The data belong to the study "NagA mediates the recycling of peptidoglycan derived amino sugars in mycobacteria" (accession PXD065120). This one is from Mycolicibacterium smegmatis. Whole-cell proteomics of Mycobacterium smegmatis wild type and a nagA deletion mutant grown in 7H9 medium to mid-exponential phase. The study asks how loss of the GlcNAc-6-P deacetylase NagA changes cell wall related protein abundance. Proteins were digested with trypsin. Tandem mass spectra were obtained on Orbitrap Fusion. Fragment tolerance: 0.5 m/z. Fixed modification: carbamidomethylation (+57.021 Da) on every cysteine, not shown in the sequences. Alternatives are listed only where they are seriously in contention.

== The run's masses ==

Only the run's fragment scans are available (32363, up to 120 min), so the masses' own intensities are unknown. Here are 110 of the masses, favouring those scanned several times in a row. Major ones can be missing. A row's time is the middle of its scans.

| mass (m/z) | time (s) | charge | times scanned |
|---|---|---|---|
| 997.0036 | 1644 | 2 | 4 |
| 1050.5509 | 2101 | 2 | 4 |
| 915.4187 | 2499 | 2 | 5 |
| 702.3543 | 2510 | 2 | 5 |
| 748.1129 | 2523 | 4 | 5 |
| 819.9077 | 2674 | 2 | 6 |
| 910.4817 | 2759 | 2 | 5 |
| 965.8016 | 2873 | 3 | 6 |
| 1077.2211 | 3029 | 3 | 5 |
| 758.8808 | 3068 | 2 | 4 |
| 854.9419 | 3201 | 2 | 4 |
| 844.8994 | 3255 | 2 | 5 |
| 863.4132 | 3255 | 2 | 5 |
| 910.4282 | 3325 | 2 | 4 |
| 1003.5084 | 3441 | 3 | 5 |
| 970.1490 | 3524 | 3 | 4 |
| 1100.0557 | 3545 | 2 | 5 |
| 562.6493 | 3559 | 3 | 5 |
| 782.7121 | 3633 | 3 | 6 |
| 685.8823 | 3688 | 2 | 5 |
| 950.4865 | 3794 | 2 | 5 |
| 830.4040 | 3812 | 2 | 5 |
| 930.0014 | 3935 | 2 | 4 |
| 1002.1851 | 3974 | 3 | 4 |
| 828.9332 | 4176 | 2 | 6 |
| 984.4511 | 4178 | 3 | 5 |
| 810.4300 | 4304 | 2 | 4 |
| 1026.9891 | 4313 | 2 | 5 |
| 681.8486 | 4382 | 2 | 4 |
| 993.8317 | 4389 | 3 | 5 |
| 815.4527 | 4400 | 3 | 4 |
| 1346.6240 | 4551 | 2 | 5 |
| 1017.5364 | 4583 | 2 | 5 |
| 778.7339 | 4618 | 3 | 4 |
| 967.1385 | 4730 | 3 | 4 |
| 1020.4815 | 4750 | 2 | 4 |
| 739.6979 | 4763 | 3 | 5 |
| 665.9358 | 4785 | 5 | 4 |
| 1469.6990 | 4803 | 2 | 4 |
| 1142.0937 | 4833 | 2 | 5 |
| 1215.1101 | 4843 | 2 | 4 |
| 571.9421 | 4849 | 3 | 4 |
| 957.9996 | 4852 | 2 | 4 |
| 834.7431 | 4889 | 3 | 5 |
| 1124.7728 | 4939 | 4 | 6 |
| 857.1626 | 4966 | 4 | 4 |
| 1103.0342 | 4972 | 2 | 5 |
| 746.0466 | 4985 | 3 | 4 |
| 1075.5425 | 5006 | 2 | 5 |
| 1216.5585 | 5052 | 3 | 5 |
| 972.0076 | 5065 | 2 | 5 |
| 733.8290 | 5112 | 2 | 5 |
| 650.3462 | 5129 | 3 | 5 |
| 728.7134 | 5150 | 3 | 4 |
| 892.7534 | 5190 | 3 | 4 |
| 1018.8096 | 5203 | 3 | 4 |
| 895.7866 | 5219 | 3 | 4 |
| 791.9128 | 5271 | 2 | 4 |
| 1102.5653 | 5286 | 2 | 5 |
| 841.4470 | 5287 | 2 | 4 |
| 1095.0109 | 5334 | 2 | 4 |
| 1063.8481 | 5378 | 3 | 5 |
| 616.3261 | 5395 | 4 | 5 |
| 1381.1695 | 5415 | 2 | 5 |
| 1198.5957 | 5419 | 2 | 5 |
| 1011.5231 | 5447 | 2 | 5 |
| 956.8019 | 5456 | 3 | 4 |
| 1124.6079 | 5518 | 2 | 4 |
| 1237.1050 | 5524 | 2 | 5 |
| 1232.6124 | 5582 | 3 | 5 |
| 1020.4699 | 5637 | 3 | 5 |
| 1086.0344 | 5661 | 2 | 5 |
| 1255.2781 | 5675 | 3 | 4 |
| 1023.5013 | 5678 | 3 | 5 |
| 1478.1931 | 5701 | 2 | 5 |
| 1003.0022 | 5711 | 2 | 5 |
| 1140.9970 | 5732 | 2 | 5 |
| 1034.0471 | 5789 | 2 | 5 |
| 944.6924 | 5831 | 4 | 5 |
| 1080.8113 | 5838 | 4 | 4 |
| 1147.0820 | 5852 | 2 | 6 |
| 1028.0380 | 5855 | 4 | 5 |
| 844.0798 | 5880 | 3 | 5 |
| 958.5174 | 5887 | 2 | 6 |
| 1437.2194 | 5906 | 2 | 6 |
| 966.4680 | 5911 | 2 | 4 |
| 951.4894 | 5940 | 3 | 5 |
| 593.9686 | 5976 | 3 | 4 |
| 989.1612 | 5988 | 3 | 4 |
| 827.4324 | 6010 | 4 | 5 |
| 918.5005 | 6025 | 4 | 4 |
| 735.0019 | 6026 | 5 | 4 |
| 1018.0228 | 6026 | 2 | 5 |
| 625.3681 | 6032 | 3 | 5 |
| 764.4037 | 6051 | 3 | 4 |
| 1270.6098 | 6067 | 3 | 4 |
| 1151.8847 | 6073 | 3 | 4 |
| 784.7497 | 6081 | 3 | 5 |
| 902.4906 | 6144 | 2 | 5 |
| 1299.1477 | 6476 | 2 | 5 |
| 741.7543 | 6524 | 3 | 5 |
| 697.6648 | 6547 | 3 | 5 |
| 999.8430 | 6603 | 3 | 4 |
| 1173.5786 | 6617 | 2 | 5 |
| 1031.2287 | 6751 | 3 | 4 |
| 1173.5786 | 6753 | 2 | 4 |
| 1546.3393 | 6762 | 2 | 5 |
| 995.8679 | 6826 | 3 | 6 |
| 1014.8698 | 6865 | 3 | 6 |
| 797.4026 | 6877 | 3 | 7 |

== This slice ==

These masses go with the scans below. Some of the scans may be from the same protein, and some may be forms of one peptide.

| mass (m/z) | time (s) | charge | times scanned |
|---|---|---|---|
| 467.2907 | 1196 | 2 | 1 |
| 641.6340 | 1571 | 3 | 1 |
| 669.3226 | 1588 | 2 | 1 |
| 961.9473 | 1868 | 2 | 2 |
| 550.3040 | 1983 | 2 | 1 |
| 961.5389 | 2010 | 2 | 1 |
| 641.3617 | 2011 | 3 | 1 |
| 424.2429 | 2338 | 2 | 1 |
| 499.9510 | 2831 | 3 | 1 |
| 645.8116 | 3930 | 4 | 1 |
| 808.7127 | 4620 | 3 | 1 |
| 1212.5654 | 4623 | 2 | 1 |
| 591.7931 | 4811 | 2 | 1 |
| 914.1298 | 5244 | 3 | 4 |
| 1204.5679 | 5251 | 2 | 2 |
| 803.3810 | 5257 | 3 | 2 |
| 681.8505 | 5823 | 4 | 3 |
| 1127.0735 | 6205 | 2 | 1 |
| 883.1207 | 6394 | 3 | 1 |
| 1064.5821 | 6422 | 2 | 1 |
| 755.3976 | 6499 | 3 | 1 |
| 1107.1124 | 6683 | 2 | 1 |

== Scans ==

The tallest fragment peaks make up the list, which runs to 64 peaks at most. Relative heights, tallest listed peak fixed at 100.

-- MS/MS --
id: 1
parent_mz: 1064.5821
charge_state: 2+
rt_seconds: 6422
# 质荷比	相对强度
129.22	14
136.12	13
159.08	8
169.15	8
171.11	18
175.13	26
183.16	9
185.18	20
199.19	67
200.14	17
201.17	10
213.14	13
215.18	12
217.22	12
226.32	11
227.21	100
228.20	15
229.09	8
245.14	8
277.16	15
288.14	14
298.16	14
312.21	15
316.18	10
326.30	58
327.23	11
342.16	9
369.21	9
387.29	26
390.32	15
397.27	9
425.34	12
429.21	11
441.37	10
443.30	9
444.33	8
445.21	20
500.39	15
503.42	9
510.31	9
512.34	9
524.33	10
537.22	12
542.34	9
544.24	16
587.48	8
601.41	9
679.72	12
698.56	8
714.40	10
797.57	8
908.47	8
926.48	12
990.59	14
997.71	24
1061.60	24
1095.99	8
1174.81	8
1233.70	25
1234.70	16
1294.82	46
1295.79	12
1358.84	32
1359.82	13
Peak identities: {"y1 +R": 175.13, "y2 +L": 288.14, "y3 +V": 387.29, "y4 +I": 500.39, "y5 +T": 601.41, "y6 +L": 714.40, "y8 +EM(ox)": 990.59, "y9 +A": 1061.60, "y10 +L": 1174.81, "y12 +PS": 1358.84, "b2 +IL": 227.21, "b3 +V": 326.30, "b4 +V": 425.34, "y3-H2O": 369.21, "a2": 199.19, "a4": 397.27, "a5": 512.34, "a9": 926.48, "y12 iso1": 1359.82}
Interpretation: ILVVDDDPSLAEM(ox)LTIVLR
Match probability: 0.99
Protein: DNA-binding response regulator MtrA (mtrA, A0QTK2)

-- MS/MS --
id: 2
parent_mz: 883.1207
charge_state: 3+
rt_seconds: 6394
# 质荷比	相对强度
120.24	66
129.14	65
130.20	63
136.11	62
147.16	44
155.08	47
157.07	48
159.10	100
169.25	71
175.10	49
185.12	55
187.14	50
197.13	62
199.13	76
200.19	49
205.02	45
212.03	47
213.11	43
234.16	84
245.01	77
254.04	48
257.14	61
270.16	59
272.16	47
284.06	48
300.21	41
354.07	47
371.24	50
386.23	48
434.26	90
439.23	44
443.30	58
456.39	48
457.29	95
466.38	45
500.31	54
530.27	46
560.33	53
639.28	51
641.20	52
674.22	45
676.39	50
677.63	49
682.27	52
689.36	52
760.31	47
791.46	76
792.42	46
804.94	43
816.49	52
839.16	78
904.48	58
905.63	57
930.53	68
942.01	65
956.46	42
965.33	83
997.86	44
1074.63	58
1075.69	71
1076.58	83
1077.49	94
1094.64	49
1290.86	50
Peak identities: {"y1 +K": 147.16, "y2 +S": 234.16, "y4 +SI": 434.26, "y6 +EI": 676.39, "y7 +D": 791.46, "y8 +L": 904.48, "y10 +GL": 1074.63, "b3 +APD": 284.06, "b7": 760.31, "b10 +STQ": 1076.58, "y1-H2O": 129.14, "imm F": 120.24, "y7 iso1": 792.42}
Interpretation: APDFTIDSTQIAGGAQGLLDEISISK
Match probability: 0.90
Protein: UPF0409 lipoprotein (MSMEI_5270, I7FS93)

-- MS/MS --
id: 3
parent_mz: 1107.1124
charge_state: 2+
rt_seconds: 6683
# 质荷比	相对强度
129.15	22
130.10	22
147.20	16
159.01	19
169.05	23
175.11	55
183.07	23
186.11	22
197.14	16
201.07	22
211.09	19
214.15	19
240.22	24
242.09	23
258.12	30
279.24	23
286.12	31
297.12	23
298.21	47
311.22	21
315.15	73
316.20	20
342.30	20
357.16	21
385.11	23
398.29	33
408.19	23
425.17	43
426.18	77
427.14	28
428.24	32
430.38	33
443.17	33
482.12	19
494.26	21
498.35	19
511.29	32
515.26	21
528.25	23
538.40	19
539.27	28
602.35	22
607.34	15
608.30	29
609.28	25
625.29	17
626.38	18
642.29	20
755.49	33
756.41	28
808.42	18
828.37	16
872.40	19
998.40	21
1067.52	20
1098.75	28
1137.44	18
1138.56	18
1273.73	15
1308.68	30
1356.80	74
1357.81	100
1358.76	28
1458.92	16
Peak identities: {"y1 +R": 175.11, "y4 +ALA": 430.38, "y6 +LV": 642.29, "y7 +L": 755.49, "y12": 1356.80, "b2 +QG": 186.11, "b3 +E": 315.15, "b4 +Q": 443.17, "b7 +ISL": 756.41, "b10 +TPL": 1067.52, "y3-NH3": 342.30, "y5-H2O": 511.29, "b2-NH3": 169.05, "b3-H2O": 297.12, "b4-H2O": 425.17, "b4-NH3": 426.18, "b5-H2O": 538.40, "b5-NH3": 539.27, "b6-H2O": 625.29, "b6-NH3": 626.38, "a5": 528.25, "b4-NH3 iso1": 427.14}
Interpretation: QGEQISLTPLEFDLLVALAR
Match probability: 0.99
Protein: DNA-binding response regulator MtrA (mtrA, A0QTK2)

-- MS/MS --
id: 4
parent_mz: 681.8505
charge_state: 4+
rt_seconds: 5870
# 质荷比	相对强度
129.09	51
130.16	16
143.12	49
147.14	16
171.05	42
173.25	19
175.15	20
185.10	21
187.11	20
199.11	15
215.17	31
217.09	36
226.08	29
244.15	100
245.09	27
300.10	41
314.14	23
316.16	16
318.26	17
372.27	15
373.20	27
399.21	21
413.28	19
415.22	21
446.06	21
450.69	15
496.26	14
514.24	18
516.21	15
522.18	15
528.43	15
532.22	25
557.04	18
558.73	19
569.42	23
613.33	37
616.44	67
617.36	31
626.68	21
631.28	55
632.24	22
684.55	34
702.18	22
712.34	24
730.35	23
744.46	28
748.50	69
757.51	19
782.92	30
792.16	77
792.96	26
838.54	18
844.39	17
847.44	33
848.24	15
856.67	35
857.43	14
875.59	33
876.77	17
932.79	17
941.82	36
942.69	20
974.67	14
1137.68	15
Peak identities: {"y1 +K": 147.14, "y2 +P": 244.15, "y3 +K": 372.27, "y5 +PF": 616.44, "y6 +K": 744.46, "y7 +M": 875.59, "y8 +V": 974.67, "y9 +Y": 1137.68, "y9^2": 569.42, "y11^2 +DD": 684.55, "y13^2 +GA": 748.50, "y14^2 +S": 792.16, "y14^3": 528.43, "y15^2 +E": 856.67, "y17^2 +GL": 941.82, "b2 +TD": 217.09, "b3 +T": 318.26, "b5 +VD": 532.22, "b6 +V": 631.28, "b7 +V": 730.35, "y1-H2O": 129.09, "y14-H2O^2": 782.92, "b2-H2O": 199.11, "b3-H2O": 300.10, "b4-H2O": 399.21, "b5-H2O": 514.24, "b6-H2O": 613.33, "b7-H2O": 712.34, "y5 iso1": 617.36, "b6 iso1": 632.24, "y7 iso1": 876.77}
Interpretation: TDTVDVVLGLESGADDYVMKPFKPK
Match probability: 0.99
Protein: DNA-binding response regulator MtrA (mtrA, A0QTK2)

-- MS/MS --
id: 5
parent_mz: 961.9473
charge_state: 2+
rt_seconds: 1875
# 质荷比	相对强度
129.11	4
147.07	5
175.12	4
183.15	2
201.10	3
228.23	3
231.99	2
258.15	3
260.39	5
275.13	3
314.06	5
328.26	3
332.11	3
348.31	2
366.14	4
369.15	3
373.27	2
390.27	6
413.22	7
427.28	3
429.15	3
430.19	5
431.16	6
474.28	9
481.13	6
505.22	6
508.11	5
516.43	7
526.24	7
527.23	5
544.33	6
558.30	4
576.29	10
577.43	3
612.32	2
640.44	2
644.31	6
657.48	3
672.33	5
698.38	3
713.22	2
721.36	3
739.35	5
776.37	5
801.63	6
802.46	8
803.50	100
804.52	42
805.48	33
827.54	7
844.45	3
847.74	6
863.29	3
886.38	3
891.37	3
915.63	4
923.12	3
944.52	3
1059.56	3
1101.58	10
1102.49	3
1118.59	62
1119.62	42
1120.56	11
Peak identities: {"y2 +LK": 260.39, "y7": 801.63, "b4": 474.28}
Interpretation: DNMLEFCDPEIVEALK
Match probability: 0.65
Alternatives: none of these, probability 0.35
Protein: Soluble pyridine nucleotide transhydrogenase (sthA, A0QVZ1), if the peptide is right

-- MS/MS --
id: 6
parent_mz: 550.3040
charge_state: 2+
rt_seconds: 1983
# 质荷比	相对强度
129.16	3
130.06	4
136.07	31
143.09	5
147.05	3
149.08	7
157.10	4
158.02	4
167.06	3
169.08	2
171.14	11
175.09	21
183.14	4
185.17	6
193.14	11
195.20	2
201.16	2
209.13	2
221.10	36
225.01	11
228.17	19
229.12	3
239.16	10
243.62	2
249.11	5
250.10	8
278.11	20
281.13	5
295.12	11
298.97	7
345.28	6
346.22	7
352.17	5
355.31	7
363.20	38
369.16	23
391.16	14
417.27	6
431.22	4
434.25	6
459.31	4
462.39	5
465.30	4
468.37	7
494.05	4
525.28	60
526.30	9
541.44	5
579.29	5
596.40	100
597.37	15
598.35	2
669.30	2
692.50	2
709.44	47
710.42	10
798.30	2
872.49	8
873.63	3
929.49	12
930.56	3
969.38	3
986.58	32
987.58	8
Peak identities: {"y1 +R": 175.09, "y3 +GH": 369.16, "y4 +V": 468.37, "y5 +G": 525.28, "y6 +A": 596.40, "y7 +L": 709.44, "y7^2": 355.31, "y8 +Y": 872.49, "y9 +G": 929.49, "y9^2": 465.30, "y10 +G": 986.58, "b2 +LG": 171.14, "b3 +G": 228.17, "b4 +Y": 391.16, "y1-H2O": 157.10, "y2-NH3": 295.12, "y3-NH3": 352.17, "y6-NH3": 579.29, "y7-NH3": 692.50, "a2": 143.09, "a4": 363.20, "precursor-H2O^2": 541.44, "imm Y": 136.07, "y5 iso1": 526.30, "y6 iso1": 597.37, "y7 iso1": 710.42, "y8 iso1": 873.63, "y9 iso1": 930.56, "y10 iso1": 987.58}
Interpretation: LGGYLAGVGHR
Match probability: 0.99
Protein: SAM-dependent methyltransferase (MSMEG_3430, A0QXU6)

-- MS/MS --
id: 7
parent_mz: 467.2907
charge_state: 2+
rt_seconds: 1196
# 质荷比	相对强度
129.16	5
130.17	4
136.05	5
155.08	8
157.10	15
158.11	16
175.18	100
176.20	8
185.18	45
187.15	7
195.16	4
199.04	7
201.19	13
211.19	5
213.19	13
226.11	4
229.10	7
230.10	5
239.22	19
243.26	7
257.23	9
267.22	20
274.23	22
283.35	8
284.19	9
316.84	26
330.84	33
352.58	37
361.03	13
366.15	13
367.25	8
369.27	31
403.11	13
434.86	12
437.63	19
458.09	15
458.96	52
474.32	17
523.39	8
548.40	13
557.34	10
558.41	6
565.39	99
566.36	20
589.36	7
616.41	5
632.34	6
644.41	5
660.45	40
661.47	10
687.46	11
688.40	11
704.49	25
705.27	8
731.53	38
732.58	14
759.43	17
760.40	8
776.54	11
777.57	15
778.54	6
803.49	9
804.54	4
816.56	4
Peak identities: {"y1 +R": 175.18, "y2 +V": 274.23, "y5 +PGH": 565.39, "y5^2": 283.35, "b2 +LV": 213.19, "b3 +R": 369.27, "b5 +PG": 523.39, "b6 +H": 660.45, "b6^2": 330.84, "b7 +V": 759.43, "y1-H2O": 157.10, "y1-NH3": 158.11, "y2-NH3": 257.23, "y7-NH3": 803.49, "b2-H2O": 195.16, "a2": 185.18, "y5 iso1": 566.36, "b6 iso1": 661.47, "b7 iso1": 760.40, "y7-NH3 iso1": 804.54}
Interpretation: LVRPGHVR
Match probability: 0.99
Protein: Mosc domain protein (MSMEG_3483, A0QXZ9)

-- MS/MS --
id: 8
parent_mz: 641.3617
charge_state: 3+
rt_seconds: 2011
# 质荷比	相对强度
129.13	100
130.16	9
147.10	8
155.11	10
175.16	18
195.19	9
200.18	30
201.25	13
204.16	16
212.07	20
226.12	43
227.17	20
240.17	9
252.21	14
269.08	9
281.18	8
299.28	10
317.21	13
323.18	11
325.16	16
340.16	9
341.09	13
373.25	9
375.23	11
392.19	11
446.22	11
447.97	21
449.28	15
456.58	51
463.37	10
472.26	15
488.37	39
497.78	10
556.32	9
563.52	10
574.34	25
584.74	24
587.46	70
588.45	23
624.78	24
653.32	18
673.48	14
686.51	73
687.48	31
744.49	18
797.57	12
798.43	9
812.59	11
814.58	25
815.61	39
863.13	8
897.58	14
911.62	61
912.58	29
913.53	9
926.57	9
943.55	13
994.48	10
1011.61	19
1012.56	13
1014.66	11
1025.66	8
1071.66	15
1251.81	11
Peak identities: {"y1 +R": 175.16, "y3 +TV": 375.23, "y4 +L": 488.37, "y5 +V": 587.46, "y6 +V": 686.51, "y7 +Q": 814.58, "y8 +P": 911.62, "y8^2": 456.58, "y9 +N": 1025.66, "y11 +PE": 1251.81, "y14^2 +EKD": 812.59, "b2 +AK": 200.18, "b3 +V": 299.28, "b5 +EK": 556.32, "b8 +DPE": 897.58, "b8^2": 449.28, "b9 +N": 1011.61, "b12^3 +PQV": 446.22, "y7-NH3": 797.57, "b3-H2O": 281.18, "b6-H2O": 653.32, "y5 iso1": 588.45, "y6 iso1": 687.48, "y8 iso1": 912.58, "b9 iso1": 1012.56}
Interpretation: AKVEKDPENPQVVLTVR
Match probability: 0.99
Protein: DNA-binding response regulator MtrA (mtrA, A0QTK2)

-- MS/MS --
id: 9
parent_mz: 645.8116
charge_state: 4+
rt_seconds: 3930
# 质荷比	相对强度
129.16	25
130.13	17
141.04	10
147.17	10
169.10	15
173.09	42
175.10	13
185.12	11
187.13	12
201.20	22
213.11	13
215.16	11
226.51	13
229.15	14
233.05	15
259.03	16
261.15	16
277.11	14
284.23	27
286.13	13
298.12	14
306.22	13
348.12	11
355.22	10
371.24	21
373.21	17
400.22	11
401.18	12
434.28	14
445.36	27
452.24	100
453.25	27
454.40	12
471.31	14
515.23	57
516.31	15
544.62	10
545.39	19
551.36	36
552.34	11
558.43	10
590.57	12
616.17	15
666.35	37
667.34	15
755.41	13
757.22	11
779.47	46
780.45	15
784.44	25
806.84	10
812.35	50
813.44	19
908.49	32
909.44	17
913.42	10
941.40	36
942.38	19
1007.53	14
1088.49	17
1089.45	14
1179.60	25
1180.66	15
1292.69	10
Peak identities: {"y1 +K": 147.17, "y2 +H": 284.23, "y3 +A": 355.22, "y4 +P": 452.24, "y5 +V": 551.36, "y6 +D": 666.35, "y7 +I": 779.47, "y8 +E": 908.49, "y9 +V": 1007.53, "y11 +GD": 1179.60, "y12 +I": 1292.69, "b3 +RNE": 400.22, "b4 +D": 515.23, "b6^2 +EP": 371.24, "b7 +A": 812.35, "b8 +E": 941.40, "b8^2": 471.31, "b9 +M(ox)": 1088.49, "y4-H2O": 434.28, "a1": 129.16, "a8": 913.42, "y11^2 or y16^3": 590.57, "y4 iso1": 453.25, "b4 iso1": 516.31, "y5 iso1": 552.34, "y6 iso1": 667.34, "y7 iso1": 780.45, "b7 iso1": 813.44, "y8 iso1": 909.44, "b8 iso1": 942.38, "b9 iso1": 1089.45, "y11 iso1": 1180.66}
Interpretation: RNEDEPAEM(ox)LSIGDVEIDVPAHK
Match probability: 0.99
Protein: DNA-binding response regulator MtrA (mtrA, A0QTK2)

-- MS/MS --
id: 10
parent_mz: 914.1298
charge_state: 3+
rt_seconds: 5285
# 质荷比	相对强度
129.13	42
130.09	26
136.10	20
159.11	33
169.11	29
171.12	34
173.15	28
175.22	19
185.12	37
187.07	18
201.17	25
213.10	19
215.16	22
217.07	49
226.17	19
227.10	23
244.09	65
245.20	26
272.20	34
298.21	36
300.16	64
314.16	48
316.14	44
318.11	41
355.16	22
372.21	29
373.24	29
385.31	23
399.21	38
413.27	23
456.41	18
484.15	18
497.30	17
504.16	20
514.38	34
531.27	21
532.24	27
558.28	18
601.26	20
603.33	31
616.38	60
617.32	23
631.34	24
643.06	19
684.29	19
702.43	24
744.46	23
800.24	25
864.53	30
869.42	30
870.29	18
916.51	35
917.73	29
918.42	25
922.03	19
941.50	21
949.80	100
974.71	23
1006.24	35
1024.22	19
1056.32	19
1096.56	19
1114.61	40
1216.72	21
Compared with scan 4, this peptide measures about 15.99 Da heavier. The peaks in common include that scan's b2, b3, b5, b6, y2, y3, y5 and y6. Moved by the same mass, divided by the ion's charge: scan 4's y14^2 to 800.24, y15^2 to 864.53, y17^2 to 949.80.
Peak identities: {"y2 +PK": 244.09, "y3 +K": 372.21, "y5 +PF": 616.38, "y6 +K": 744.46, "y14^2": 800.24, "y15^2 +E": 864.53, "y17^2 +GL": 949.80, "y18^2 +L": 1006.24, "b2 +TD": 217.07, "b3 +T": 318.11, "b5 +VD": 532.24, "b6 +V": 631.34, "y1-H2O": 129.13, "y2-H2O": 226.17, "y2-NH3": 227.10, "y3-NH3": 355.16, "b3-H2O": 300.16, "b4-H2O": 399.21, "b18-H2O^2": 916.51, "imm Y": 136.10, "y5 iso1": 617.32}
Interpretation: TDTVDVVLGLESGADDYVM(ox)KPFKPK
Match probability: 0.99
Protein: DNA-binding response regulator MtrA (mtrA, A0QTK2)

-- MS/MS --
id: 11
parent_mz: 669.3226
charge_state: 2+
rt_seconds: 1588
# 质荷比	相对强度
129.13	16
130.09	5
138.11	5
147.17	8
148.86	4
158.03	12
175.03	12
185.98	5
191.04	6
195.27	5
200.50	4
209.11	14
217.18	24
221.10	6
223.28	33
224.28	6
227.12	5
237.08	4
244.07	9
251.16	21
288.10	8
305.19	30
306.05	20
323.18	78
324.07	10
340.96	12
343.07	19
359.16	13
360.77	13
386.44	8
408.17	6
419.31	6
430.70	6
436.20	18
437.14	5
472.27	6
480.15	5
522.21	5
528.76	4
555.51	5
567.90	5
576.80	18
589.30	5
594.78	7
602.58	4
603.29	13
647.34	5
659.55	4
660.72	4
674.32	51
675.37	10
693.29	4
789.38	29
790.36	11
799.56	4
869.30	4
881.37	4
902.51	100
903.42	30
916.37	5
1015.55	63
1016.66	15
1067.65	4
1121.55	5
Peak identities: {"y1 +R": 175.03, "y6": 603.29, "y7 +A": 674.32, "y8 +D": 789.38, "y9 +L": 902.51, "y10 +I": 1015.55, "y11^2 +H": 576.80, "b2 +NA": 185.98, "b3 +H": 323.18, "b4 +I": 436.20, "b3-H2O": 305.19, "b4-NH3": 419.31, "b6-NH3": 647.34, "a4": 408.17, "a2 or y1-NH3": 158.03, "y8-H2O^2 or y4": 386.44, "b4 iso1": 437.14, "y7 iso1": 675.37, "y8 iso1": 790.36, "y9 iso1": 903.42, "y10 iso1": 1016.66}
Interpretation: NAHILDAGCGPGR
Match probability: 0.99
Protein: SAM-dependent methyltransferase (MSMEG_3430, A0QXU6)

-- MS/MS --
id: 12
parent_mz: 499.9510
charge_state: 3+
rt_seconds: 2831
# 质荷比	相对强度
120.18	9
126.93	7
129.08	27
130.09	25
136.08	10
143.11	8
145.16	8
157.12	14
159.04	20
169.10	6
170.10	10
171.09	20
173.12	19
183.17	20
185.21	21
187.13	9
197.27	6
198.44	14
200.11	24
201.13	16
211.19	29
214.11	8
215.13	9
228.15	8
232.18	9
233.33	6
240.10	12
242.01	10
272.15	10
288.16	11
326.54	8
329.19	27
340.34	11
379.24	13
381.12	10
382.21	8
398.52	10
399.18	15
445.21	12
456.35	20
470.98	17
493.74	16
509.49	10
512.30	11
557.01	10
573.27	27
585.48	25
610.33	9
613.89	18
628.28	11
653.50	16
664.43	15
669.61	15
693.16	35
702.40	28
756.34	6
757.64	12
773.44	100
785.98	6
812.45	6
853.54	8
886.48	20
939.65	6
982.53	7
Peak identities: {"y6^2": 379.24, "y9^2 +LEL": 557.01, "y10^2 +G": 585.48, "y12^2 +TG": 664.43, "y13^2 +G": 693.16, "b2 +IG": 171.09, "b4 +TG": 329.19, "y1-H2O": 157.12, "y4-NH3": 512.30, "y7-NH3": 853.54, "y8-NH3": 982.53, "b13-H2O^2": 653.50, "a2": 143.11, "y2 or b3": 272.15, "y5-H2O or b7-H2O": 610.33, "y11^2 or b12^2": 613.89, "b7 or y5": 628.28}
Interpretation: IGTGGLELEVTRPR
Match probability: 0.99
Protein: Mosc domain protein (MSMEG_3483, A0QXZ9)

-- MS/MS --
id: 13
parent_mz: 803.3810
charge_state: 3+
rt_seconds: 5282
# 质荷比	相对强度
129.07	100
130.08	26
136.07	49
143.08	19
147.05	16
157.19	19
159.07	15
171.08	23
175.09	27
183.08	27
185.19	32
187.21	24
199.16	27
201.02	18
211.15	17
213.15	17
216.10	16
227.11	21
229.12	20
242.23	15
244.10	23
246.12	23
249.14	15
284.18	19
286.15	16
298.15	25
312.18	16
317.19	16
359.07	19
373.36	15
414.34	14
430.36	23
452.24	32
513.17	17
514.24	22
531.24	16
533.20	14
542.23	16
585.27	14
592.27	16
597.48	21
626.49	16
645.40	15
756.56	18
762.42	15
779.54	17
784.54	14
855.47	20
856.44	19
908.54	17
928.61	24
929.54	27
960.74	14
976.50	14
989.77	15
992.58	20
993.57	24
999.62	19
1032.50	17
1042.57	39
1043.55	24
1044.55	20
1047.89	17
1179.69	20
Against scan 9, the neutral mass is about 172.10 Da lighter. The peaks in common include that scan's y1, y2, y4, y7, y8 and y11.
Peak identities: {"y1 +K": 147.05, "y2 +H": 284.18, "y4 +PA": 452.24, "y7 +IDV": 779.54, "y8 +E": 908.54, "y11 +GDV": 1179.69, "y15^3": 542.23, "b2 +NE": 244.10, "b3 +D": 359.07, "b5 +EP": 585.27, "b17^2": 929.54, "y1-H2O": 129.07, "y7-NH3": 762.42, "a2": 216.10, "b2-NH3 or y4^2": 227.11}
Interpretation: NEDEPAEMLSIGDVEIDVPAHK
Match probability: 0.90
Protein: DNA-binding response regulator MtrA (mtrA, A0QTK2)

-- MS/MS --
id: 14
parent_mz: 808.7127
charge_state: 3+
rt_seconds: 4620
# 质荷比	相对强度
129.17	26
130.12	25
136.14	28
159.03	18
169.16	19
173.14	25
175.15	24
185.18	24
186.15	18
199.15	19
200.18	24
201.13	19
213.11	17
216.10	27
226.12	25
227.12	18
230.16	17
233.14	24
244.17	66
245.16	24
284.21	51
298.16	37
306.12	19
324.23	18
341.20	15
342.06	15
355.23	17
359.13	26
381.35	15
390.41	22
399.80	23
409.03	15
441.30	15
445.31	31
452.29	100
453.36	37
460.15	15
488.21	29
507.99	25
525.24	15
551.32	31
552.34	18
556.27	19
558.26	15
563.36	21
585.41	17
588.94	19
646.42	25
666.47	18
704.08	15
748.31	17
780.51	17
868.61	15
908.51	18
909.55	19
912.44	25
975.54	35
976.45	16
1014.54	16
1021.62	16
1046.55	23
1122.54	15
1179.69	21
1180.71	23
Relative to scan 13, the neutral mass is about 16.00 Da heavier. Recurring here: that scan's b2, b3, y2, y4, y8 and y11.
Peak identities: {"y2 +HK": 284.21, "y3 +A": 355.23, "y4 +P": 452.29, "y5 +V": 551.32, "y6 +D": 666.47, "y7^2 +I": 390.41, "y8 +E": 908.51, "y10 +DV": 1122.54, "y11 +G": 1179.69, "b2 +NE": 244.17, "b3 +D": 359.13, "b4 +E": 488.21, "y1-H2O": 129.17, "b2-H2O": 226.12, "b3-H2O": 341.20, "a2": 216.10, "a4": 460.15, "y4 iso1": 453.36}
Interpretation: NEDEPAEM(ox)LSIGDVEIDVPAHK
Match probability: 0.99
Protein: DNA-binding response regulator MtrA (mtrA, A0QTK2)

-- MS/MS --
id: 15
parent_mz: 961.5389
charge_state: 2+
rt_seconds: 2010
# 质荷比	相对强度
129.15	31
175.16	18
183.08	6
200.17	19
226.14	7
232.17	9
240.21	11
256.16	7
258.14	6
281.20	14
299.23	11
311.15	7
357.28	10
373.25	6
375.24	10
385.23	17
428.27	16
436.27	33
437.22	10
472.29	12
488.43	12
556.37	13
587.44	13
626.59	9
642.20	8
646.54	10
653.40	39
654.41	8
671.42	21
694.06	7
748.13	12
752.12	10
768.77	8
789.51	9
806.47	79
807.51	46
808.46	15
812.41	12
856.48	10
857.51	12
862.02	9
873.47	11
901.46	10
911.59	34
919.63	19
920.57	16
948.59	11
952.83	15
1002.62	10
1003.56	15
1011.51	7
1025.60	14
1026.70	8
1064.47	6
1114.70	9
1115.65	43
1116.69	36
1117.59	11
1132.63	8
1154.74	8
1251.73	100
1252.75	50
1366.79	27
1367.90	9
The same neutral mass as scan 8, at another charge and at about the same time. Recurring here: that scan's y1, y3, y4, y5, y8, y9, y11 and y14^2.
Peak identities: {"y1 +R": 175.16, "y3 +TV": 375.24, "y4 +L": 488.43, "y5 +V": 587.44, "y8 +PQV": 911.59, "y9 +N": 1025.60, "y10 +E": 1154.74, "y11 +P": 1251.73, "y11^2": 626.59, "y12 +D": 1366.79, "y13^2 +K": 748.13, "y14^2 +E": 812.41, "y15^2 +V": 862.02, "b2 +AK": 200.17, "b3 +V": 299.23, "b4 +E": 428.27, "b5 +K": 556.37, "b6 +D": 671.42, "b9 +PEN": 1011.51, "y2-H2O": 256.16, "y3-H2O": 357.28, "b2-NH3": 183.08, "b3-H2O": 281.20, "b6-H2O": 653.40, "precursor-H2O^2": 952.83, "y9 iso1": 1026.70, "y11 iso1": 1252.75, "y12 iso1": 1367.90}
Interpretation: AKVEKDPENPQVVLTVR
Match probability: 0.99
Protein: DNA-binding response regulator MtrA (mtrA, A0QTK2)

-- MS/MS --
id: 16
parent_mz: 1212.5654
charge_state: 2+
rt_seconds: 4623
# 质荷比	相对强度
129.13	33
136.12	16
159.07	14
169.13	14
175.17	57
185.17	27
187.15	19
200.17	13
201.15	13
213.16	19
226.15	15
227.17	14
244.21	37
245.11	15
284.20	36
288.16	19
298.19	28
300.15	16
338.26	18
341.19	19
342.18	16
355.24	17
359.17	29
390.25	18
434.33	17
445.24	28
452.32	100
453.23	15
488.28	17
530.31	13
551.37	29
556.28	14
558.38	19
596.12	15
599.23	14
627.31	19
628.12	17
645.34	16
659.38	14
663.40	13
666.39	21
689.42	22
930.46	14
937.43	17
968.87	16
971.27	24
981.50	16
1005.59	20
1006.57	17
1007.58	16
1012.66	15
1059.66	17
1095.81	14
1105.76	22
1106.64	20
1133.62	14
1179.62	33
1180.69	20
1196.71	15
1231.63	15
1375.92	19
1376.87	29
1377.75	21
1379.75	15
Same neutral mass as scan 14, in a different charge state and at about the same time. Recurring here: that scan's b3, b4, y2, y3, y4, y5, y6 and y11.
Peak identities: {"y2 +HK": 284.20, "y3 +A": 355.24, "y4 +P": 452.32, "y5 +V": 551.37, "y6 +D": 666.39, "y9 +VEI": 1007.58, "y11 +GD": 1179.62, "y13 +SI": 1379.75, "b2 +NE": 244.21, "b3 +D": 359.17, "b4 +E": 488.28, "y1-H2O": 129.13, "y3-NH3": 338.26, "y4-H2O": 434.33, "b2-H2O": 226.15, "b3-H2O": 341.19, "y4 iso1": 453.23, "y11 iso1": 1180.69}
Interpretation: NEDEPAEM(ox)LSIGDVEIDVPAHK
Match probability: 0.99
Protein: DNA-binding response regulator MtrA (mtrA, A0QTK2)

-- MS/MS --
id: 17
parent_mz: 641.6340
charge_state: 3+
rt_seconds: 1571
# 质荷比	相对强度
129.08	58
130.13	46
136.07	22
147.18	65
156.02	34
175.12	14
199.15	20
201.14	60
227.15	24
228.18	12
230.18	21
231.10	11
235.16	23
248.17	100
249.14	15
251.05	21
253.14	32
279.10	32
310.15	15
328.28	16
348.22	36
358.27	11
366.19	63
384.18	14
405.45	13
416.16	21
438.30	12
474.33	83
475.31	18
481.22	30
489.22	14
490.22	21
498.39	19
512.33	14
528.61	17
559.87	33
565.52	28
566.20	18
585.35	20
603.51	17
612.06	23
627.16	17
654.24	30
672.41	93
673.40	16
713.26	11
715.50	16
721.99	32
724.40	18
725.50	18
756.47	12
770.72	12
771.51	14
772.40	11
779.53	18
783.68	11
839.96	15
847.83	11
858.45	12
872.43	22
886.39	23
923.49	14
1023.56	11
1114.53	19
Peak identities: {"y1 +K": 147.18, "y6": 672.41, "y12^2": 725.50, "y14^2 +ML": 847.83, "b2 +DN": 230.18, "b4 +ML": 474.33, "y1-H2O": 129.08, "b5-H2O": 585.35, "b4 iso1": 475.31, "y6 iso1": 673.40}
Interpretation: DNMLEFCDPEIVEALK
Match probability: 0.90
Protein: Soluble pyridine nucleotide transhydrogenase (sthA, A0QVZ1)

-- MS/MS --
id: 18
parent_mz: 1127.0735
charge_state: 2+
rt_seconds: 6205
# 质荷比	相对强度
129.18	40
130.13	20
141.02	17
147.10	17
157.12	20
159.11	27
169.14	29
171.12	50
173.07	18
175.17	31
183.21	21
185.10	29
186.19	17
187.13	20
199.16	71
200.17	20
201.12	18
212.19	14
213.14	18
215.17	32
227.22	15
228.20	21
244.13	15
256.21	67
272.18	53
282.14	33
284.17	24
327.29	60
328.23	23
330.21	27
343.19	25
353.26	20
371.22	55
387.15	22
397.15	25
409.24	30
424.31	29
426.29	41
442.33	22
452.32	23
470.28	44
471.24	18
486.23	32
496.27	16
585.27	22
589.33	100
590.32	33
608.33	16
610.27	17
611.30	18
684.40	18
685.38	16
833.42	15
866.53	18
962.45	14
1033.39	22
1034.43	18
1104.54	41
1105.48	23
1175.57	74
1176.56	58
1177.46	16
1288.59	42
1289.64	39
Peak identities: {"y1 +R": 175.17, "y2 +P": 272.18, "y4 +PG": 426.29, "y5 +Y": 589.33, "y7 +ED": 833.42, "y8 +E": 962.45, "y9 +A": 1033.39, "y10 +A": 1104.54, "y11 +A": 1175.57, "y12 +I": 1288.59, "b2 +VV": 199.16, "b3 +G": 256.21, "b5 +VD": 470.28, "b7 +VD": 684.40, "y1-H2O": 157.12, "y4-NH3": 409.24, "b5-H2O": 452.32, "a2": 171.12, "a3": 228.20, "a4": 327.29, "a5": 442.33, "b5 iso1": 471.24, "y5 iso1": 590.32, "y9 iso1": 1034.43, "y10 iso1": 1105.48, "y11 iso1": 1176.56, "y12 iso1": 1289.64}
Interpretation: VVGVDVDPALIAAAEEDYPGPR
Match probability: 0.99
Protein: SAM-dependent methyltransferase (MSMEG_3430, A0QXU6)

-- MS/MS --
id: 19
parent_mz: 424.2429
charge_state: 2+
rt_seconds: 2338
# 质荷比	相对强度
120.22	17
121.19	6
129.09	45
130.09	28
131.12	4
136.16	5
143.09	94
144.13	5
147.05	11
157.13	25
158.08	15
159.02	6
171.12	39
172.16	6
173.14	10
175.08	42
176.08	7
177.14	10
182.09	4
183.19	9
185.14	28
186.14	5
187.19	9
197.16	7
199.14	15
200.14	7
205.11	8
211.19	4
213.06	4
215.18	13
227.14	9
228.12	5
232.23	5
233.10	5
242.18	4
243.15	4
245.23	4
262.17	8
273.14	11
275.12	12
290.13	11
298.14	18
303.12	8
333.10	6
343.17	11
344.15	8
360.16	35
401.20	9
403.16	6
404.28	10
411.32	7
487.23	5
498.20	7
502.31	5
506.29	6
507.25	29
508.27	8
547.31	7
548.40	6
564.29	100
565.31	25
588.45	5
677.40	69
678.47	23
Peak identities: {"y1 +R": 175.08, "y2 +G": 232.23, "y3 +A": 303.12, "y4 +G": 360.16, "y5 +F": 507.25, "y6 +G": 564.29, "y7 +I": 677.40, "b2 +AV": 171.12, "y1-H2O": 157.13, "y4-NH3": 343.17, "y6-NH3": 547.31, "a2": 143.09, "imm F": 120.22, "y5 iso1": 508.27, "y6 iso1": 565.31, "y7 iso1": 678.47}
Interpretation: AVIGFGAGR
Match probability: 0.99
Protein: SAM-dependent methyltransferase (MSMEG_3430, A0QXU6)

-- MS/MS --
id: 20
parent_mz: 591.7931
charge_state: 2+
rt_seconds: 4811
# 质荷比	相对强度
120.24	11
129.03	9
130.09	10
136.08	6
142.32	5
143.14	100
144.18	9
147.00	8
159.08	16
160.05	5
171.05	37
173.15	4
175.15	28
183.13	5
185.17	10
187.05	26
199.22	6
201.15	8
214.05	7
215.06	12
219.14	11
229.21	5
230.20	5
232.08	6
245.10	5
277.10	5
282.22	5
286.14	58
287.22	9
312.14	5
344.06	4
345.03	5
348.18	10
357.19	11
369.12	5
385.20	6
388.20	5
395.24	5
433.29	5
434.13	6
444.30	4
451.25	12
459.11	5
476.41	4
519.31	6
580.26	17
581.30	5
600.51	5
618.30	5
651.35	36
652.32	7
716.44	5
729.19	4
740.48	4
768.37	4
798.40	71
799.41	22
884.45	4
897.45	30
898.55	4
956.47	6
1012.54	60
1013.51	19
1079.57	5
Peak identities: {"y1 +R": 175.15, "y3 +FE": 451.25, "y4 +E": 580.26, "y5 +A": 651.35, "y6 +F": 798.40, "y7 +V": 897.45, "y8 +D": 1012.54, "b2 +AV": 171.05, "b3 +D": 286.14, "b4 +V": 385.20, "y3-H2O": 433.29, "y3-NH3": 434.13, "a2": 143.14, "a4": 357.19, "imm F": 120.24, "y4 iso1": 581.30, "y5 iso1": 652.32, "y6 iso1": 799.41, "y7 iso1": 898.55, "y8 iso1": 1013.51}
Interpretation: AVDVFAEFER
Match probability: 0.99
Protein: S-methyl-5'-thioadenosine phosphorylase (mtnP, A0QR54)

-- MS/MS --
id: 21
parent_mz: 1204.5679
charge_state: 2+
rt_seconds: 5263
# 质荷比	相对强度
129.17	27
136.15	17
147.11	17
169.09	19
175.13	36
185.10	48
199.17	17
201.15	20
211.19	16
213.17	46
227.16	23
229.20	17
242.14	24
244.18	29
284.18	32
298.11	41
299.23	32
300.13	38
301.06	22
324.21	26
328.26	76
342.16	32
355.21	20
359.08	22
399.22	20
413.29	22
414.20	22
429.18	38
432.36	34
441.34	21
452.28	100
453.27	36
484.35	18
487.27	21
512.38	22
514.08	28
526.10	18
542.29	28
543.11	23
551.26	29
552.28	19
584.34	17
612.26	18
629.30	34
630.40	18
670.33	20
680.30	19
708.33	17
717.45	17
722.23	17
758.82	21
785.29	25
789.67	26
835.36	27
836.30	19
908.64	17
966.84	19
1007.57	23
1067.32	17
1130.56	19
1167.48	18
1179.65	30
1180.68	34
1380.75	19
The same neutral mass as scan 13, at another charge and at about the same time. Recurring here: scan 13's b2, b3, y1, y2, y4, y8 and y11.
Peak identities: {"y1 +K": 147.11, "y2 +H": 284.18, "y3 +A": 355.21, "y4 +P": 452.28, "y5 +V": 551.26, "y8 +EID": 908.64, "y9 +V": 1007.57, "y11 +GD": 1179.65, "b2 +NE": 244.18, "b3 +D": 359.08, "b7": 785.29, "y1-H2O": 129.17, "b2-NH3": 227.16, "b3-NH3": 342.16, "y4 iso1": 453.27}
Interpretation: NEDEPAEMLSIGDVEIDVPAHK
Match probability: 0.99
Protein: DNA-binding response regulator MtrA (mtrA, A0QTK2)

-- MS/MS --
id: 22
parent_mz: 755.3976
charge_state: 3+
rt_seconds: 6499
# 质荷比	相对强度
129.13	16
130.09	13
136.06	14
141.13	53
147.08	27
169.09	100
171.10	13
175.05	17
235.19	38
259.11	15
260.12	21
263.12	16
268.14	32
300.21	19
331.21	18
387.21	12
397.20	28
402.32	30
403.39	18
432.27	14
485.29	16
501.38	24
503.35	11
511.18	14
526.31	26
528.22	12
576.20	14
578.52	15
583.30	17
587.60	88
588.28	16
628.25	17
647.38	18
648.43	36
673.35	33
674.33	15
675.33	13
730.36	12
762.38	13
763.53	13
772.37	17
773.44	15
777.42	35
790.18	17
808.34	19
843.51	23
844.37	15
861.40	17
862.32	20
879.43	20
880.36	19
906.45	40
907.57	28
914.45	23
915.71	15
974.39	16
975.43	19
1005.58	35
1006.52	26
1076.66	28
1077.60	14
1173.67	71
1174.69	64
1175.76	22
Peak identities: {"y1 +K": 147.08, "y2 +I": 260.12, "y3 +A": 331.21, "y4 +A": 402.32, "y5 +V": 501.38, "y6 +F": 648.43, "y7 +E": 777.42, "y8 +E": 906.45, "y9 +V": 1005.58, "y9^2": 503.35, "y10 +A": 1076.66, "y11 +P": 1173.67, "y11^2": 587.60, "b2 +YV": 263.12, "b7": 808.34, "b8 +A": 879.43, "y1-H2O": 129.13, "y11-H2O^2": 578.52, "b8-H2O": 861.40, "b9-H2O": 974.39, "b9-NH3": 975.43, "a2": 235.19, "imm Y": 136.06, "y8 iso1": 907.57, "y9 iso1": 1006.52, "y10 iso1": 1077.60, "y11 iso1": 1174.69}
Interpretation: YVNSQTDALVPAVEEFVAAIK
Match probability: 0.99
Protein: UPF0409 lipoprotein (MSMEI_5270, I7FS93)

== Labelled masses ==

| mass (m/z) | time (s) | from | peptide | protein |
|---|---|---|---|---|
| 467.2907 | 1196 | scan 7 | LVRPGHVR | Mosc domain protein (A0QXZ9) |
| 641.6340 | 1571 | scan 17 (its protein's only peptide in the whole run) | DNMLEFCDPEIVEALK | sthA (rests on one peptide) |
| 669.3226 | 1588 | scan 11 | NAHILDAGCGPGR | SAM-dependent methyltransferase (A0QXU6) |
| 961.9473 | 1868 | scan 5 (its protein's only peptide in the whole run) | DNMLEFCDPEIVEALK (uncertain) | sthA, if the peptide is right (rests on one peptide) |
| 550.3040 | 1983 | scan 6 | LGGYLAGVGHR | SAM-dependent methyltransferase (A0QXU6) |
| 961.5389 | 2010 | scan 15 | AKVEKDPENPQVVLTVR | mtrA |
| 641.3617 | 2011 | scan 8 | AKVEKDPENPQVVLTVR | mtrA |
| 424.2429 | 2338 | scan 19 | AVIGFGAGR | SAM-dependent methyltransferase (A0QXU6) |
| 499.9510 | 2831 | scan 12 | IGTGGLELEVTRPR | Mosc domain protein (A0QXZ9) |
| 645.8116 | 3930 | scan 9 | RNEDEPAEM(ox)LSIGDVEIDVPAHK | mtrA |
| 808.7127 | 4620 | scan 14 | NEDEPAEM(ox)LSIGDVEIDVPAHK | mtrA |
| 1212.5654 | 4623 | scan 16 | NEDEPAEM(ox)LSIGDVEIDVPAHK | mtrA |
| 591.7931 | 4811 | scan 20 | AVDVFAEFER | mtnP |
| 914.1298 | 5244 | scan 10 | TDTVDVVLGLESGADDYVM(ox)KPFKPK | mtrA |
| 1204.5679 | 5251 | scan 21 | NEDEPAEMLSIGDVEIDVPAHK | mtrA |
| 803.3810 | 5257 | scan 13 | NEDEPAEMLSIGDVEIDVPAHK | mtrA |
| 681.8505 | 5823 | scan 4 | TDTVDVVLGLESGADDYVMKPFKPK | mtrA |
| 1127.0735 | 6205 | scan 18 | VVGVDVDPALIAAAEEDYPGPR | SAM-dependent methyltransferase (A0QXU6) |
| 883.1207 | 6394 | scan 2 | APDFTIDSTQIAGGAQGLLDEISISK | UPF0409 lipoprotein (I7FS93) |
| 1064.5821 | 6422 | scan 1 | ILVVDDDPSLAEM(ox)LTIVLR | mtrA |
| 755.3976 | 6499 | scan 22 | YVNSQTDALVPAVEEFVAAIK | UPF0409 lipoprotein (I7FS93) |
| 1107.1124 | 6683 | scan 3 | QGEQISLTPLEFDLLVALAR | mtrA |

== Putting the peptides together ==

- Scans 1, 3, 4, 8, 9, 10, 13, 14, 15, 16 and 21: 6 peptides of DNA-binding response regulator MtrA (mtrA, A0QTK2). These scans cover residues 8-26, 86-110, 122-144, 148-167 and 203-219 of its 228 residues.
- Scans 2 and 22: 2 peptides of UPF0409 lipoprotein (MSMEI_5270, I7FS93). These scans cover residues 157-177 and 265-290 of its 402 residues.
- Scans 6, 11, 18 and 19: 4 peptides of SAM-dependent methyltransferase (MSMEG_3430, A0QXU6). These scans cover residues 49-94 and 149-157 of its 201 residues.
- Scans 7 and 12: 2 peptides of Mosc domain protein (MSMEG_3483, A0QXZ9). These scans cover residues 114-127 and 158-165 of its 221 residues.